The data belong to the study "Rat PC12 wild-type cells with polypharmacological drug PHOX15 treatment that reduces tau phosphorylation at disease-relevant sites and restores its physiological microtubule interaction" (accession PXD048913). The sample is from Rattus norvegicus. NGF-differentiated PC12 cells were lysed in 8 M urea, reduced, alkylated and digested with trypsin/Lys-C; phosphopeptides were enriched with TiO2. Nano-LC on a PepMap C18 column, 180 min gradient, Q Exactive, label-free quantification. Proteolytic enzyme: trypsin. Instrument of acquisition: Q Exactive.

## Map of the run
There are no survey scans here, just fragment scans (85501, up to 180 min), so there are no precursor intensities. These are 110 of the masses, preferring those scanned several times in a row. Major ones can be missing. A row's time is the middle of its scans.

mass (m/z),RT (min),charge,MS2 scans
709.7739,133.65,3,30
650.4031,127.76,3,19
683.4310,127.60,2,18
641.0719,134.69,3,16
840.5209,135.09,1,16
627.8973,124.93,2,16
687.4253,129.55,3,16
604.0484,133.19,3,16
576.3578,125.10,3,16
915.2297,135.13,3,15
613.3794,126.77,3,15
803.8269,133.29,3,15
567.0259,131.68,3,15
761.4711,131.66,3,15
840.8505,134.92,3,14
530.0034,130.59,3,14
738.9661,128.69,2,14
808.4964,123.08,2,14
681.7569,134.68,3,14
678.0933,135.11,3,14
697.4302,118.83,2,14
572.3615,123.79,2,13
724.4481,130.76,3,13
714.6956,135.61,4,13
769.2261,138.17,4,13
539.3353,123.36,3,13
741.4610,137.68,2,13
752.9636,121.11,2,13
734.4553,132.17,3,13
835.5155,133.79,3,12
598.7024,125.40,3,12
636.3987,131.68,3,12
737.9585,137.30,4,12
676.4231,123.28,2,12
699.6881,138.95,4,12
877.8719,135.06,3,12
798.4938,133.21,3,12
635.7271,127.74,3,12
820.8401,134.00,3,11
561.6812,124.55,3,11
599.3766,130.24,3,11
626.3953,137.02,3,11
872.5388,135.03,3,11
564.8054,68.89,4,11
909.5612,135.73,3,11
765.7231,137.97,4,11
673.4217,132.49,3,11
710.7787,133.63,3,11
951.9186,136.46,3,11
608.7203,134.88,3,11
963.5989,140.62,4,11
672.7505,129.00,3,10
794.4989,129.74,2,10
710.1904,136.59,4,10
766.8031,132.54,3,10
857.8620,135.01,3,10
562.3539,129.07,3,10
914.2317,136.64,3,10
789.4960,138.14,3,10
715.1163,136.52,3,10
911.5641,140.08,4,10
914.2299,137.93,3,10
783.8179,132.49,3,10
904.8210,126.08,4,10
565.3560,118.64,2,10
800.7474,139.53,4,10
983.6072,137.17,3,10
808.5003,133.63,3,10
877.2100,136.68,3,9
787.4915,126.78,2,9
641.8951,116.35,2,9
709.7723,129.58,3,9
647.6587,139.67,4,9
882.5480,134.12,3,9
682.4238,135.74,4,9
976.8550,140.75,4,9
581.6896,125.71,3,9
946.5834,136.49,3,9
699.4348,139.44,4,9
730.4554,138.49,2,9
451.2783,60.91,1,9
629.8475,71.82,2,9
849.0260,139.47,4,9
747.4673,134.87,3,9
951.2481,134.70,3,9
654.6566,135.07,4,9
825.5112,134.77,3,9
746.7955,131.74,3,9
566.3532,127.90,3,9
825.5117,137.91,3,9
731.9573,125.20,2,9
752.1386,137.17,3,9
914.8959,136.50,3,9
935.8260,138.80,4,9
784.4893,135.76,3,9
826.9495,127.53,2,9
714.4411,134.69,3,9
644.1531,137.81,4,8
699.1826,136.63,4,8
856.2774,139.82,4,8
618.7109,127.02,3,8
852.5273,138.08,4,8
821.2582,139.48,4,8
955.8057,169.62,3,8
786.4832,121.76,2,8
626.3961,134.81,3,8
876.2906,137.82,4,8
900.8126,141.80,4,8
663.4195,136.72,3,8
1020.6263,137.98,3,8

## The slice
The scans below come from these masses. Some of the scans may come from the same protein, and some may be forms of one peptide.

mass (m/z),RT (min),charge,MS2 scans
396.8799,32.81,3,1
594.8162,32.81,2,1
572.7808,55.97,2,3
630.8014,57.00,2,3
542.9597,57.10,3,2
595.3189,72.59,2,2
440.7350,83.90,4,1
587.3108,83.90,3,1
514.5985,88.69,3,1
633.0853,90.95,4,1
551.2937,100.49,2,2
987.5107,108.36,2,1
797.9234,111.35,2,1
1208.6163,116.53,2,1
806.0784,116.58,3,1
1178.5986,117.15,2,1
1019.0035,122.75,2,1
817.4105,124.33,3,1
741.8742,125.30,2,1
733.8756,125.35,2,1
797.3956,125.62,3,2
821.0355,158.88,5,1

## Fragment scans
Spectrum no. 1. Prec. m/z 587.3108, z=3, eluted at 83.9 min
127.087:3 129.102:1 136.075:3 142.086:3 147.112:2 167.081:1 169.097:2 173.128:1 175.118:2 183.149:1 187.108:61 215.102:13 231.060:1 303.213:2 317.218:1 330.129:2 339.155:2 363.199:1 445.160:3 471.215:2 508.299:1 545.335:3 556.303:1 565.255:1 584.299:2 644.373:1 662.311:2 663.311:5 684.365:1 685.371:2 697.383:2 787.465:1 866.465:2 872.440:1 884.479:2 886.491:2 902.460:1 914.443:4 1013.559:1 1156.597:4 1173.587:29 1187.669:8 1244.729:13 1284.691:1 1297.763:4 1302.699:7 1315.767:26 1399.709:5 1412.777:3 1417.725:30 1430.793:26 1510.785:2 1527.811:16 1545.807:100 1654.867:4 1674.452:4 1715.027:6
Explained peaks: 147.112 is y1 +K; 303.213 is y2 +R; 545.335 is y4 +LE; 787.465 is y6 +LE; 1244.729 is y10; 1315.767 is y11 +A; 1430.793 is y12 +D; 1545.807 is y13 +D; 215.102 is b2 +DV; 330.129 is b3 +D; 445.160 is b4 +D; 129.102 is y1-H2O; 1297.763 is y11-H2O; 1412.777 is y12-H2O; 1527.811 is y13-H2O; 187.108 is a2; 231.060 is int(DD)
Putative peptide: DVDDATLSRLELERK (0.99)
From: Peripherin (Prph, P21807)
Probably co-isolated: IGRIEDVTPIPSDSTR (3+), giving 175.118 is y1; 363.199 is y3; 565.255 is y5; 662.311 is y6; 684.365 is b6; 872.440 is y8; 884.479 is b8

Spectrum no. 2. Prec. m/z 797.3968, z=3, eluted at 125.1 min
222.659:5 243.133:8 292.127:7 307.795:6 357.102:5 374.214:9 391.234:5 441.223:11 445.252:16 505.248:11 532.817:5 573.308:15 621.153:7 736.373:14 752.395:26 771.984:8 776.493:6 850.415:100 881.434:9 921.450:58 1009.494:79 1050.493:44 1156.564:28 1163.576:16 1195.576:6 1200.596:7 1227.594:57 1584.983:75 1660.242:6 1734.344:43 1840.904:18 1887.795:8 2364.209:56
Explained peaks: 374.214 is y4; 445.252 is y5 +A; 573.308 is y6 +Q; 736.373 is y7 +Y; 850.415 is y9 +GG; 921.450 is y10 +A; 1050.493 is y11 +E; 1163.576 is y12 +L; 752.395 is b6; 881.434 is b7 +E; 441.223 is b7^2+; 1009.494 is b8 +Q; 505.248 is b8^2+; 1156.564 is b9 +F; 1227.594 is b10 +A; 243.133 is int(EL); 292.127 is int(YQ)
Putative peptide: (-17.03)-QLRELEEQFALEAGGYQAGAAR (0.99)
From: Peripherin (Prph, P21807)

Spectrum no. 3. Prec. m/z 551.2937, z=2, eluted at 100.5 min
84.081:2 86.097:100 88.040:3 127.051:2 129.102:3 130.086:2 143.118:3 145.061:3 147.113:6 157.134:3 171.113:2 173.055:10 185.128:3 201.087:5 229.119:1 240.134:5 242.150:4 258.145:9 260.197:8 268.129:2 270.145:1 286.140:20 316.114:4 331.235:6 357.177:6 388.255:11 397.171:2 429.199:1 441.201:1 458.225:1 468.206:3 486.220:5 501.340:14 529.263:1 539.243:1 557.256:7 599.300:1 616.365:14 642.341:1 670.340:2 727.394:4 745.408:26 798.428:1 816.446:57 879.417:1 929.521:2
Explained peaks: 147.113 is y1 +K; 260.197 is y2 +L; 331.235 is y3 +A; 388.255 is y4 +G; 501.340 is y5 +L; 616.365 is y6 +D; 745.408 is y7 +E; 816.446 is y8 +A; 173.055 is b2 +DG; 286.140 is b3 +L; 357.177 is b4 +A; 486.220 is b5 +E; 129.102 is y1-H2O; 130.086 is y1-NH3; 727.394 is y7-H2O; 268.129 is b3-H2O; 468.206 is b5-H2O; 88.040 is a1; 145.061 is a2; 258.145 is a3; 458.225 is a5; 143.118 is int(GL-CO); 157.134 is int(LA-CO); 171.113 is int(GL); 185.128 is int(LA); 201.087 is int(AE); 229.119 is int(DL); 242.150 is int(GLA); 316.114 is int(AED); 429.199 is int(LAED); 84.081 is immonium K-NH3; 86.097 is immonium L/I
Putative peptide: DGLAEDLGALK (0.99)
From: Peripherin (Prph, P21807)

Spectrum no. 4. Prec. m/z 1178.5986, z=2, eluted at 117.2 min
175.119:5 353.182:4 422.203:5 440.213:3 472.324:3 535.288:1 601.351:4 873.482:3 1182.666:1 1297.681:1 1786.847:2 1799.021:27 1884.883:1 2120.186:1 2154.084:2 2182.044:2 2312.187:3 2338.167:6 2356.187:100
Explained peaks: 175.119 is y1 +R; 472.324 is y4 +ALL; 873.482 is y8; 353.182 is b3 +(-17.03)-QIQ; 440.213 is b4 +S; 1884.883 is b17; 1182.666 is y11-NH3; 1297.681 is y12-NH3; 422.203 is b4-H2O; 535.288 is b5-H2O; 2356.187 is parent
Putative peptide: (-17.03)-QIQSLTC(+57.02)EVDGLRGTNEALLR (0.90)
From: Peripherin (Prph, P21807)

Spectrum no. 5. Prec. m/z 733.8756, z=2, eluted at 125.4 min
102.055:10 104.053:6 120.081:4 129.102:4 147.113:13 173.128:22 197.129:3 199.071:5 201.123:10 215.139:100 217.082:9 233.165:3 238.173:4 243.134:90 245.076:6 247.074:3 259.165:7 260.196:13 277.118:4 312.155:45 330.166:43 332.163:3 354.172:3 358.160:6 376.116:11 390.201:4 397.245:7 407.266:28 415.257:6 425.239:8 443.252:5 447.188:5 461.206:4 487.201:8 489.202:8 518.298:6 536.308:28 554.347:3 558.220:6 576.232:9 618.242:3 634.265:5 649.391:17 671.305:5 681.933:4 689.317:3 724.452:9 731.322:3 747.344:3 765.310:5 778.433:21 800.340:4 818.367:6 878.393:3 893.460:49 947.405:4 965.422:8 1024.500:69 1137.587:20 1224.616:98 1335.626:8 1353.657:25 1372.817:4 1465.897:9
Explained peaks: 147.113 is y1 +K; 260.196 is y2 +L; 407.266 is y3 +F; 536.308 is y4 +E; 649.391 is y5 +I; 778.433 is y6 +E; 893.460 is y7 +D; 1024.500 is y8 +M; 1137.587 is y9 +L; 1224.616 is y10 +S; 1353.657 is y11 +E; 243.134 is b2 +IE; 330.166 is b3 +S; 443.252 is b4 +L; 689.317 is b6 +MD; 818.367 is b7 +E; 129.102 is y1-H2O; 518.298 is y4-H2O; 312.155 is b3-H2O; 425.239 is b4-H2O; 671.305 is b6-H2O; 215.139 is a2; 415.257 is a4; 173.128 is int(SL-CO); 199.071 is int(ES-H2O); 201.123 is int(SL); 217.082 is int(ES); 245.076 is int(DE); 247.074 is int(MD); 277.118 is int(EF); 332.163 is int(SLM); 358.160 is int(DEI); 376.116 is int(MDE); 390.201 is int(IEF); 447.188 is int(SLMD); 461.206 is int(ESLM); 487.201 is int(DEIE); 489.202 is int(LMDE); 102.055 is immonium E; 104.053 is immonium M; 120.081 is immonium F
Putative peptide: IESLMDEIEFLK (0.99)
From: Peripherin (Prph, P21807)

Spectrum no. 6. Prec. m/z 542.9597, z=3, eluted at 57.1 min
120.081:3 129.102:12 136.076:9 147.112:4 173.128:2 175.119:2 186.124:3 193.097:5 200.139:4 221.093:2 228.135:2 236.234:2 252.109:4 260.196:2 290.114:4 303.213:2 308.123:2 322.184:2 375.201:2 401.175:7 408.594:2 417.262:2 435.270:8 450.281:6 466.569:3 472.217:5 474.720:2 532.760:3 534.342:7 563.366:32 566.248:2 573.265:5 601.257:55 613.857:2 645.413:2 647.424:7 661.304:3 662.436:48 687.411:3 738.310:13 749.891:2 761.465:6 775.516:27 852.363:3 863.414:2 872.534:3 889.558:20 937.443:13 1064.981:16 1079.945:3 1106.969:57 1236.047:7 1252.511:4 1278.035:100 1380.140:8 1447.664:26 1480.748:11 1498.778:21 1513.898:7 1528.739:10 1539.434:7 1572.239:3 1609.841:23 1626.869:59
Explained peaks: 147.112 is y1 +K; 303.213 is y2 +R; 450.281 is y3 +F; 563.366 is y4 +L; 662.436 is y5 +V; 775.516 is y6 +L; 889.558 is y7 +N; 613.857 is y10^2+ +AEH; 401.175 is b3 +RED; 472.217 is b4 +A; 601.257 is b5 +E; 738.310 is b6 +H; 852.363 is b7 +N; 532.760 is b9^2+ +LV; 1480.748 is b12 +LFR; 129.102 is y1-H2O; 645.413 is y5-NH3; 872.534 is y7-NH3; 474.720 is b8-NH3^2+; 573.265 is a5; 1626.869 is parent; 417.262 is int(LFR); 120.081 is immonium F
Putative peptide: REDAEHNLVLFRK (0.99)
From: Peripherin (Prph, P21807)

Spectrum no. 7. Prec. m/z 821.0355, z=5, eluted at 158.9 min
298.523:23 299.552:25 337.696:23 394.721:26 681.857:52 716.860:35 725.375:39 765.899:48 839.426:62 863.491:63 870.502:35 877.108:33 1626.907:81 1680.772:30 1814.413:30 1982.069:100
Explained peaks: 870.502 is y8; 1626.907 is y15; 863.491 is y16^2+ +V; 1982.069 is y18 +QQ; 681.857 is b11^2+; 725.375 is b12^2+ +S; 839.426 is b14^2+ +VE; 716.860 is b12-NH3^2+; 765.899 is b13-H2O^2+
Putative peptide: LHEEELRDLQVSVESQQVQQVEVEATVKPELTAALR (0.60)
From: Peripherin (Prph, P21807), if the peptide is right

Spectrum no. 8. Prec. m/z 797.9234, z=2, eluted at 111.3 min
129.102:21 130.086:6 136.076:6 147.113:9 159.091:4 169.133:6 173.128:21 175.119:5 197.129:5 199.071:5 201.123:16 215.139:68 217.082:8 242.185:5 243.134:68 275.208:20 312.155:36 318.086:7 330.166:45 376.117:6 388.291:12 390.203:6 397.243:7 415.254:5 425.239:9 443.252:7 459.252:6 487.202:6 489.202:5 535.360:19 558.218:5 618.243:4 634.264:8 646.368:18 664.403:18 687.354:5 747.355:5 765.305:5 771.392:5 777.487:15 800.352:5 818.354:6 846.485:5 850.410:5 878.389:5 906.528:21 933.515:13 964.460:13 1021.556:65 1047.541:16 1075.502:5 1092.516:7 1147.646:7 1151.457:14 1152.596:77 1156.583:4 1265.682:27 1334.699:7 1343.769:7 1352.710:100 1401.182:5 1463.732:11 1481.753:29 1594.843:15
Relative to scan 5, the neutral mass is about 128.10 Da heavier. The peaks in common include scan 5's b2, b3, b4, b7 and y1. Shifted by that mass: scan 5's y2 to 388.291 (y3 here), y3 to 535.360 (y4 here), y4 to 664.403 (y5 here), y5 to 777.487 (y6 here), y6 to 906.528 (y7 here).
Explained peaks: 147.113 is y1 +K; 275.208 is y2 +K; 388.291 is y3 +L; 535.360 is y4 +F; 664.403 is y5 +E; 777.487 is y6 +I; 906.528 is y7 +E; 1021.556 is y8 +D; 1152.596 is y9 +M; 1265.682 is y10 +L; 1352.710 is y11 +S; 1481.753 is y12 +E; 243.134 is b2 +IE; 330.166 is b3 +S; 443.252 is b4 +L; 818.354 is b7 +MDE; 129.102 is y1-H2O; 130.086 is y1-NH3; 1334.699 is y11-H2O; 1463.732 is y12-H2O; 312.155 is b3-H2O; 425.239 is b4-H2O; 800.352 is b7-H2O; 215.139 is a2; 415.254 is a4; 1594.843 is parent; 173.128 is int(SL-CO); 199.071 is int(ES-H2O); 201.123 is int(SL); 217.082 is int(ES); 242.185 is int(LK); 376.117 is int(MDE); 390.203 is int(IEF); 487.202 is int(DEIE); 489.202 is int(LMDE)
Putative peptide: IESLMDEIEFLKK (0.99)
From: Peripherin (Prph, P21807)
Probably co-isolated: HHGPQTLYLPVTLSSIPVFQR (3+), giving 175.119 is y1; 646.368 is y5; 771.392 is b7; 846.485 is y7; 933.515 is y8; 1047.541 is b9; 1147.646 is y10; 1343.769 is y12

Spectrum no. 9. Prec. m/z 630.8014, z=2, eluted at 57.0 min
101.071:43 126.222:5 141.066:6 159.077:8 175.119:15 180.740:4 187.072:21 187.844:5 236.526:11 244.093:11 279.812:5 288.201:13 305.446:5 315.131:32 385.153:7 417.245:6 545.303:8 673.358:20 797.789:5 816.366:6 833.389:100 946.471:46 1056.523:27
Explained peaks: 175.119 is y1 +R; 288.201 is y2 +L; 417.245 is y3 +E; 545.303 is y4 +Q; 673.358 is y5 +Q; 833.389 is y6 +C(+57.02); 946.471 is y7 +L; 187.072 is b2 +AD; 315.131 is b3 +Q; 816.366 is y6-NH3; 1056.523 is y8-H2O; 159.077 is a2; 244.093 is int(DQ); 101.071 is immonium Q
Putative peptide: ADQLC(+57.02)QQELR (0.99)
From: Peripherin (Prph, P21807)

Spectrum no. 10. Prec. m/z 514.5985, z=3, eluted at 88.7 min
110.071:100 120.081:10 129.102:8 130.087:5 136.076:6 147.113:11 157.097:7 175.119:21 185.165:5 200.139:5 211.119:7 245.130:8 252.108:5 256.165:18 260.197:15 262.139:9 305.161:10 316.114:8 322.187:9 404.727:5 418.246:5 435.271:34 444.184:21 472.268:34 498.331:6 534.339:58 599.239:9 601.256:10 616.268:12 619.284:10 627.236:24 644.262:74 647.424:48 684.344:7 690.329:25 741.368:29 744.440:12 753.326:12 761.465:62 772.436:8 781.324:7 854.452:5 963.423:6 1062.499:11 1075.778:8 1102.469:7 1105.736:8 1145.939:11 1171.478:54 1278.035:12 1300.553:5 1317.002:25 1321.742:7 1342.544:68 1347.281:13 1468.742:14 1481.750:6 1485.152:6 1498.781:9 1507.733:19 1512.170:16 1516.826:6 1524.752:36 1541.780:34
Explained peaks: 175.119 is y1 +R; 322.187 is y2 +F; 435.271 is y3 +L; 534.339 is y4 +V; 647.424 is y5 +L; 761.465 is y6 +N; 444.184 is b3 +(+43.01)-RED; 644.262 is b5 +AE; 781.324 is b6 +H; 684.344 is b11^2+; 305.161 is y2-NH3; 418.246 is y3-NH3; 744.440 is y6-NH3; 627.236 is b5-NH3; 616.268 is a5; 753.326 is a6; 1541.780 is parent; 252.108 is int(HN); 316.114 is int(EDA); 110.071 is immonium H; 120.081 is immonium F
Putative peptide: (+43.01)-REDAEHNLVLFR (0.75)
From: Peripherin (Prph, P21807), if the peptide is right

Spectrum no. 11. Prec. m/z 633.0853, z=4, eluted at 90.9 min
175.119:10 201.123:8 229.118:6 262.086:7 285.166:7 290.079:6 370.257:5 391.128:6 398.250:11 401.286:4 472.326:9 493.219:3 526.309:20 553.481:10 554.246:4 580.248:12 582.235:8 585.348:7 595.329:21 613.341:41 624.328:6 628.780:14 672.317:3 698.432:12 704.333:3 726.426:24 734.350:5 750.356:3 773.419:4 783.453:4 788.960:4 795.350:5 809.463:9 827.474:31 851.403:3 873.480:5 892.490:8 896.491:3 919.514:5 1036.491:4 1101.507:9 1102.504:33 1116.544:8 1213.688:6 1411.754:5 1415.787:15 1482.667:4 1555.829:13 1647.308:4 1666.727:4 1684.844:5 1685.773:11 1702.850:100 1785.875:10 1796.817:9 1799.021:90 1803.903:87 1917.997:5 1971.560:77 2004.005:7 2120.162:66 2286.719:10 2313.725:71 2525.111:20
Relative to scan 4, this peptide measures about 173.13 Da heavier. Recurring here: that scan's y1, y4 and y8. Shifted by that mass: scan 4's b3 to 526.309 (b4 here), b4 to 613.341 (b5 here).
Explained peaks: 175.119 is y1 +R; 401.286 is y3 +LL; 472.326 is y4 +A; 873.480 is y8; 1702.850 is y15; 1803.903 is y16 +T; 2004.005 is y18 +SL; 285.166 is b2 +RQ; 398.250 is b3 +I; 526.309 is b4 +Q; 613.341 is b5 +S; 726.426 is b6 +L; 827.474 is b7 +T; 1116.544 is b9 +C(+57.02)E; 1684.844 is y15-H2O; 1785.875 is y16-H2O; 595.329 is b5-H2O; 809.463 is b7-H2O; 370.257 is a3; 585.348 is a5; 698.432 is a6; 201.123 is int(SL); 229.118 is int(EV); 262.086 is int(TC(+57.02)); 290.079 is int(C(+57.02)E); 391.128 is int(TC(+57.02)E)
Putative peptide: RQIQSLTC(+57.02)EVDGLRGTNEALLR (0.99)
From: Peripherin (Prph, P21807)

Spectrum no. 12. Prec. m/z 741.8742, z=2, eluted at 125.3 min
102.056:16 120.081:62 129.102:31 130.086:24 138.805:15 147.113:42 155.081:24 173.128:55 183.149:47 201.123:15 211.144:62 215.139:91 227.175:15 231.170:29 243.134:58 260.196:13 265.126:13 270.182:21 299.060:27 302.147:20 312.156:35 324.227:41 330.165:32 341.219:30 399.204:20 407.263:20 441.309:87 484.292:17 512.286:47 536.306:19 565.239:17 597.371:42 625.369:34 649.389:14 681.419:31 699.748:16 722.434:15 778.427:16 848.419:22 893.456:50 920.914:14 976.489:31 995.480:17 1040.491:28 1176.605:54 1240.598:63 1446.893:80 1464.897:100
Relative to scan 5, this peptide measures about 16.00 Da heavier. The peaks in common include scan 5's b3, y1, y2, y3, y4, y5, y6 and y7. Moved by the same mass: that scan's y8 to 1040.491, y10 to 1240.598.
Explained peaks: 147.113 is y1 +K; 260.196 is y2 +L; 407.263 is y3 +F; 536.306 is y4 +E; 649.389 is y5 +I; 778.427 is y6 +E; 893.456 is y7 +D; 1040.491 is y8 +M(+15.99); 1240.598 is y10 +SL; 243.134 is b2 +IE; 330.165 is b3 +S; 129.102 is y1-H2O; 130.086 is y1-NH3; 976.489 is y8-CH4SO; 1176.605 is y10-CH4SO; 312.156 is b3-H2O; 215.139 is a2; 102.056 is immonium E; 120.081 is immonium F
Putative peptide: IESLM(+15.99)DEIEFLK (0.99)
From: Peripherin (Prph, P21807)

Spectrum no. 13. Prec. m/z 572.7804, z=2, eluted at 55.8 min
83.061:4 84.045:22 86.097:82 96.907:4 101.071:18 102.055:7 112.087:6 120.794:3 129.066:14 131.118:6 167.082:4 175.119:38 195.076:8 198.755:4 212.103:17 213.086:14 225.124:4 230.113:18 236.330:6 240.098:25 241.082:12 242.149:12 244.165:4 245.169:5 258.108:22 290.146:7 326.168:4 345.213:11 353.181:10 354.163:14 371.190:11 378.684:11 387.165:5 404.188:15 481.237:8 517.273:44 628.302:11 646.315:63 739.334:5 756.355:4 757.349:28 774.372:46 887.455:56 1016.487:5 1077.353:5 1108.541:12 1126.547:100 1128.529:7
Explained peaks: 175.119 is y1 +R; 290.146 is y2 +D; 404.188 is y3 +N; 517.273 is y4 +L; 646.315 is y5 +E; 774.372 is y6 +Q; 887.455 is y7 +L; 1016.487 is y8 +E; 258.108 is b2 +QE; 371.190 is b3 +L; 387.165 is y3-NH3; 756.355 is y6-H2O; 757.349 is y6-NH3; 378.684 is y6-H2O^2+; 240.098 is b2-H2O; 241.082 is b2-NH3; 353.181 is b3-H2O; 354.163 is b3-NH3; 481.237 is b4-H2O; 101.071 is a1; 230.113 is a2; 242.149 is int(LQ); 84.045 is immonium E-H2O; 86.097 is immonium L/I; 102.055 is immonium E; 112.087 is immonium R-NH3
Putative peptide: QELQELNDR (0.99)
From: Peripherin (Prph, P21807)

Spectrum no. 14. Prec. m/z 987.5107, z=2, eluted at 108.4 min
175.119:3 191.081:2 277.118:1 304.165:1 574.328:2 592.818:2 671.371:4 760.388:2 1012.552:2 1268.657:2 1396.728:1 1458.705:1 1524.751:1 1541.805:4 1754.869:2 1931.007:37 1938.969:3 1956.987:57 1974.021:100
Explained peaks: 175.119 is y1 +R; 574.328 is y5; 760.388 is y7 +GE; 1541.805 is y14; 191.081 is b1 +(+43.01)-F; 304.165 is b2 +L; 1012.552 is y9-NH3; 1268.657 is y12-NH3; 1396.728 is y13-NH3
Putative peptide: (+43.01)-FLEQQNAALRGELSQAR (0.40)
From: Peripherin (Prph, P21807), if the peptide is right

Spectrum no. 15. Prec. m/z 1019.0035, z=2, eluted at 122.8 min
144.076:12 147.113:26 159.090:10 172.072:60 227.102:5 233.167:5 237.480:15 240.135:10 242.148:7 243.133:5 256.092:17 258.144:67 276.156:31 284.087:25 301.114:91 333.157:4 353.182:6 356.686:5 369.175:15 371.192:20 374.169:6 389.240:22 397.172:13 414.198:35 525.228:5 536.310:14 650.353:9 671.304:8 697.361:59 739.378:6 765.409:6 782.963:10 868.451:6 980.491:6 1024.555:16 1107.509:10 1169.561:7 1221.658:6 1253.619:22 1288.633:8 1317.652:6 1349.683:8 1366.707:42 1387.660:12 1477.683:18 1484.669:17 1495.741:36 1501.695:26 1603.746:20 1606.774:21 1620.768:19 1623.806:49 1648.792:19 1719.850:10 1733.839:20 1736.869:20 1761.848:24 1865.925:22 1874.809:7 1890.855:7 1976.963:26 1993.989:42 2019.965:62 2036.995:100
Explained peaks: 147.113 is y1 +K; 276.156 is y2 +E; 389.240 is y3 +I; 536.310 is y4 +F; 650.353 is y5 +N; 868.451 is y7 +FA; 1024.555 is y8 +R; 1253.619 is y10 +ND; 1366.707 is y11 +L; 1495.741 is y12 +E; 1623.806 is y13 +Q; 1736.869 is y14 +L; 1865.925 is y15 +E; 172.072 is b1 +(+43.01)-Q; 301.114 is b2 +E; 414.198 is b3 +L; 671.304 is b5 +QE; 1169.561 is b9; 1387.660 is b11 +FA; 1501.695 is b12 +N; 1648.792 is b13 +F; 1761.848 is b14 +I; 258.144 is y2-H2O; 1349.683 is y11-NH3; 739.378 is y12-H2O^2+; 1606.774 is y13-NH3; 1719.850 is y14-NH3; 284.087 is b2-NH3; 397.172 is b3-NH3; 525.228 is b4-NH3; 1484.669 is b12-NH3; 144.076 is a1; 1620.768 is a13; 2036.995 is parent; 242.148 is int(LQ); 243.133 is int(EL); 333.157 is int(FAN); 353.182 is int(ELQ-H2O); 371.192 is int(ELQ)
Putative peptide: (+43.01)-QELQELNDRFANFIEK (0.90)
From: Peripherin (Prph, P21807)

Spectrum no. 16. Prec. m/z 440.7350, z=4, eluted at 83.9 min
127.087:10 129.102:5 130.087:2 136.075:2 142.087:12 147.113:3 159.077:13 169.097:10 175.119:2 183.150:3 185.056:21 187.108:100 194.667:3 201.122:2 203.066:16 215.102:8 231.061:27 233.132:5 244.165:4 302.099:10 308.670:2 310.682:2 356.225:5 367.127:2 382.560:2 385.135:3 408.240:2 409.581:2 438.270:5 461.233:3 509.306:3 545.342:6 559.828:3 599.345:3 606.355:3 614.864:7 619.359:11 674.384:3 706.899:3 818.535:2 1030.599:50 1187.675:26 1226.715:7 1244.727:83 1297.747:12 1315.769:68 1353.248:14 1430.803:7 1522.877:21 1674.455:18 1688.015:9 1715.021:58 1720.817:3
Same neutral mass as scan 1, in a different charge state and at about the same time. Recurring here: scan 1's b2, y1, y4, y10, y11 and y12.
Explained peaks: 147.113 is y1 +K; 545.342 is y4 +LER; 674.384 is y5 +E; 1030.599 is y8 +SRL; 1244.727 is y10 +TL; 1315.769 is y11 +A; 1430.803 is y12 +D; 215.102 is b2 +DV; 129.102 is y1-H2O; 130.087 is y1-NH3; 1226.715 is y10-H2O; 1297.747 is y11-H2O; 706.899 is y12-H2O^2+; 187.108 is a2; 201.122 is int(LS); 203.066 is int(DD-CO); 231.061 is int(DD); 302.099 is int(DDA)
Putative peptide: DVDDATLSRLELERK (0.99)
From: Peripherin (Prph, P21807)

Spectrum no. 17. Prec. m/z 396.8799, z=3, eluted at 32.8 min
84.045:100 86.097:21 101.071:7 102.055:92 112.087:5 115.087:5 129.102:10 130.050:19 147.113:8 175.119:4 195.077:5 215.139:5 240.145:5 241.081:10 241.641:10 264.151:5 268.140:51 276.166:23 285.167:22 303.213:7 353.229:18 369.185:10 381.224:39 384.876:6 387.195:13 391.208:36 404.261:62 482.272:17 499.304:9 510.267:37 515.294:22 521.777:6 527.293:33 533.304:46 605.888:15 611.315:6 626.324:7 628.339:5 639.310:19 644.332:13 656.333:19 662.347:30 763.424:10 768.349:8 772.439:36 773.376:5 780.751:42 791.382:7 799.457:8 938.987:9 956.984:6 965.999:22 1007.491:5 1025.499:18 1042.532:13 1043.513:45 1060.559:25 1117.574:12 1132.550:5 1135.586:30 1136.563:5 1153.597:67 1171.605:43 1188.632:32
Explained peaks: 147.113 is y1 +K; 303.213 is y2 +R; 404.261 is y3 +T; 533.304 is y4 +E; 662.347 is y5 +E; 791.382 is y6 +E; 1060.559 is y8 +RL; 285.167 is b2 +QR; 527.293 is b4 +LE; 264.151 is b4^2+; 656.333 is b5 +E; 1042.532 is b8 +ETR; 129.102 is y1-H2O; 515.294 is y4-H2O; 644.332 is y5-H2O; 773.376 is y6-H2O; 387.195 is y6-H2O^2+; 268.140 is b2-NH3; 381.224 is b3-NH3; 510.267 is b4-NH3; 639.310 is b5-NH3; 768.349 is b6-NH3; 1025.499 is b8-NH3; 101.071 is a1; 628.339 is a5; 391.208 is parent-NH3^3+; 1188.632 is parent; 84.045 is immonium E-H2O; 86.097 is immonium L/I; 102.055 is immonium E; 112.087 is immonium R-NH3
Putative peptide: QRLEEETRK (0.90)
From: Peripherin (Prph, P21807)

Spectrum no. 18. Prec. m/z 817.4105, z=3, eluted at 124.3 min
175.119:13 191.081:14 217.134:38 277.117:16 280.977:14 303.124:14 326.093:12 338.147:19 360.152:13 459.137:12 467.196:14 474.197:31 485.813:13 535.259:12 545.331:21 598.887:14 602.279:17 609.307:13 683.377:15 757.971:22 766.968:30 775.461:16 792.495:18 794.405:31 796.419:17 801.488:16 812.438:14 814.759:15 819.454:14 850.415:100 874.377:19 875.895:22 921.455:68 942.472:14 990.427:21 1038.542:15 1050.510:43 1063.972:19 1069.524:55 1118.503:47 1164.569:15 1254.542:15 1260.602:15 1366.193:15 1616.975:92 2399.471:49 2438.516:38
Explained peaks: 175.119 is y1 +R; 850.415 is y9; 921.455 is y10 +A; 1050.510 is y11 +E; 683.377 is b5; 812.438 is b6 +E; 1069.524 is b8 +EQ; 535.259 is b8^2+; 609.307 is y13-NH3^2+; 875.895 is y17-NH3^2+; 794.405 is b6-H2O
Putative peptide: (+43.01)-QLRELEEQFALEAGGYQAGAAR (0.35)
From: Peripherin (Prph, P21807), if the peptide is right

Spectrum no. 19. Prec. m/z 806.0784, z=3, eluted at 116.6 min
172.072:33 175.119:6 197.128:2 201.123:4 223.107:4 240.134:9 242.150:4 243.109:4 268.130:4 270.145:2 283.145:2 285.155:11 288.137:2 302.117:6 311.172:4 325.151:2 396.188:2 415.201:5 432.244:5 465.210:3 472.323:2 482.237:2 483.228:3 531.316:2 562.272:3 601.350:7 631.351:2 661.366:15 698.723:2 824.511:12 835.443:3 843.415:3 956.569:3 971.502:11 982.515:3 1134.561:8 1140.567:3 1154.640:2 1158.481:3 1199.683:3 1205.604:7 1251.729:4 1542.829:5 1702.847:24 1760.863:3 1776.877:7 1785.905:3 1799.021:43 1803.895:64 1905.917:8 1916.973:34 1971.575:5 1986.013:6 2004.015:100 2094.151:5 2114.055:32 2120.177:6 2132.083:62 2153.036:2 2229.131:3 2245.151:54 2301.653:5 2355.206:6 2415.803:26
Compared with scan 11, this peptide measures about 113.10 Da lighter. Recurring here: that scan's y1, y4, y15, y16 and y18. Moved by the same mass: scan 11's b2 to 172.072 (b1 here), b3 to 285.155 (b2 here).
Explained peaks: 175.119 is y1 +R; 472.323 is y4 +ALL; 1199.683 is y11; 1542.829 is y14 +EVD; 1702.847 is y15 +C(+57.02); 1803.895 is y16 +T; 1916.973 is y17 +L; 2004.015 is y18 +S; 2132.083 is y19 +Q; 2245.151 is y20 +I; 172.072 is b1 +(+43.01)-Q; 285.155 is b2 +I; 843.415 is y15-NH3^2+; 1785.905 is y16-H2O; 1986.013 is y18-H2O; 2114.055 is y19-H2O; 268.130 is b2-NH3; 396.188 is b3-NH3; 482.237 is b4-H2O; 201.123 is int(SL); 242.150 is int(IQ)
Putative peptide: (+43.01)-QIQSLTC(+57.02)EVDGLRGTNEALLR (0.80)
From: Peripherin (Prph, P21807), if the peptide is right

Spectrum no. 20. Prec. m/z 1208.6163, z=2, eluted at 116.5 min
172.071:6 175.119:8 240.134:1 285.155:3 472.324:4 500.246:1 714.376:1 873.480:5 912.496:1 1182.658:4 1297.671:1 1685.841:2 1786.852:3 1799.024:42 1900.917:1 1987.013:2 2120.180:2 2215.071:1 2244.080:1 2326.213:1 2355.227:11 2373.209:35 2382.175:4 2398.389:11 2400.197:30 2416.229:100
Explained peaks: 175.119 is y1 +R; 472.324 is y4 +ALL; 873.480 is y8; 172.071 is b1 +(+43.01)-Q; 285.155 is b2 +I; 500.246 is b4 +QS; 714.376 is b6 +LT; 1182.658 is y11-NH3; 1297.671 is y12-NH3; 1685.841 is y15-NH3; 1987.013 is y18-NH3; 2416.229 is parent
Putative peptide: (+43.01)-QIQSLTC(+57.02)EVDGLRGTNEALLR (0.40)
From: Peripherin (Prph, P21807), if the peptide is right

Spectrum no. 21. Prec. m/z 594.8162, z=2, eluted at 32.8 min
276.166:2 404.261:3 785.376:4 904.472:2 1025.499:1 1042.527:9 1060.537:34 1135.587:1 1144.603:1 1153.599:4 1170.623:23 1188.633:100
Explained peaks: 404.261 is y3 +TRK; 904.472 is y7; 785.376 is b6; 1042.527 is b8 +TR; 1025.499 is b8-NH3; 1188.633 is parent
Putative peptide: QRLEEETRK (0.90)
From: Peripherin (Prph, P21807)

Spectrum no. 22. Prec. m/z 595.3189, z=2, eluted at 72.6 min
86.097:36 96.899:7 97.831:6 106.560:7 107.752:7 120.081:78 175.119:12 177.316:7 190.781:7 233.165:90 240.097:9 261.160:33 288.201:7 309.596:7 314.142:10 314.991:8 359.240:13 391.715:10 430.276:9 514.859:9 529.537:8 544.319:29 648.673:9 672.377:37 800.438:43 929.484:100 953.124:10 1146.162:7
Explained peaks: 175.119 is y1 +R; 288.201 is y2 +L; 359.240 is y3 +A; 430.276 is y4 +A; 544.319 is y5 +N; 672.377 is y6 +Q; 800.438 is y7 +Q; 929.484 is y8 +E; 261.160 is b2 +FL; 233.165 is a2; 86.097 is immonium L/I; 120.081 is immonium F
Putative peptide: FLEQQNAALR (0.99)
From: Peripherin (Prph, P21807)

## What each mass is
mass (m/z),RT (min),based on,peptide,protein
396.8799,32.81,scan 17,QRLEEETRK,Prph
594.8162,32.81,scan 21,QRLEEETRK,Prph
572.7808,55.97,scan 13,QELQELNDR,Prph
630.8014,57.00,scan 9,ADQLC(+57.02)QQELR,Prph
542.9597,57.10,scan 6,REDAEHNLVLFRK,Prph
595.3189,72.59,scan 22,FLEQQNAALR,Prph
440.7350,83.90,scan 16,DVDDATLSRLELERK,Prph
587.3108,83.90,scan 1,DVDDATLSRLELERK,Prph
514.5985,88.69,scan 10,(+43.01)-REDAEHNLVLFR (uncertain),"Prph, if the peptide is right"
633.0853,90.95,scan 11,RQIQSLTC(+57.02)EVDGLRGTNEALLR,Prph
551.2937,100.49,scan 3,DGLAEDLGALK,Prph
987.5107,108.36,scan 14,(+43.01)-FLEQQNAALRGELSQAR (only a guess),"Prph, if the peptide is right"
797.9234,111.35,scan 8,IESLMDEIEFLKK,Prph
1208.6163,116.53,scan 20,(+43.01)-QIQSLTC(+57.02)EVDGLRGTNEALLR (only a guess),"Prph, if the peptide is right"
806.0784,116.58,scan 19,(+43.01)-QIQSLTC(+57.02)EVDGLRGTNEALLR (uncertain),"Prph, if the peptide is right"
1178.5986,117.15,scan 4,(-17.03)-QIQSLTC(+57.02)EVDGLRGTNEALLR,Prph
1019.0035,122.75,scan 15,(+43.01)-QELQELNDRFANFIEK,Prph
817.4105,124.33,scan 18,(+43.01)-QLRELEEQFALEAGGYQAGAAR (only a guess),"Prph, if the peptide is right"
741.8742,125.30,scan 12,IESLM(+15.99)DEIEFLK,Prph
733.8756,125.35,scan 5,IESLMDEIEFLK,Prph
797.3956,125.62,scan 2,(-17.03)-QLRELEEQFALEAGGYQAGAAR,Prph
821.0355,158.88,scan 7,LHEEELRDLQVSVESQQVQQVEVEATVKPELTAALR (uncertain),"Prph, if the peptide is right"

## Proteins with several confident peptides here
- Scans 1, 2, 3, 4, 5, 6, 8, 9, 11, 12, 13, 15, 16, 17, 21 and 22: 13 peptides of Peripherin (Prph, P21807). These scans cover residues 96-111, 114-123, 137-146, 167-227 and 314-357 of its 468 residues. Scans 7, 10, 14, 18, 19 and 20 may belong here too.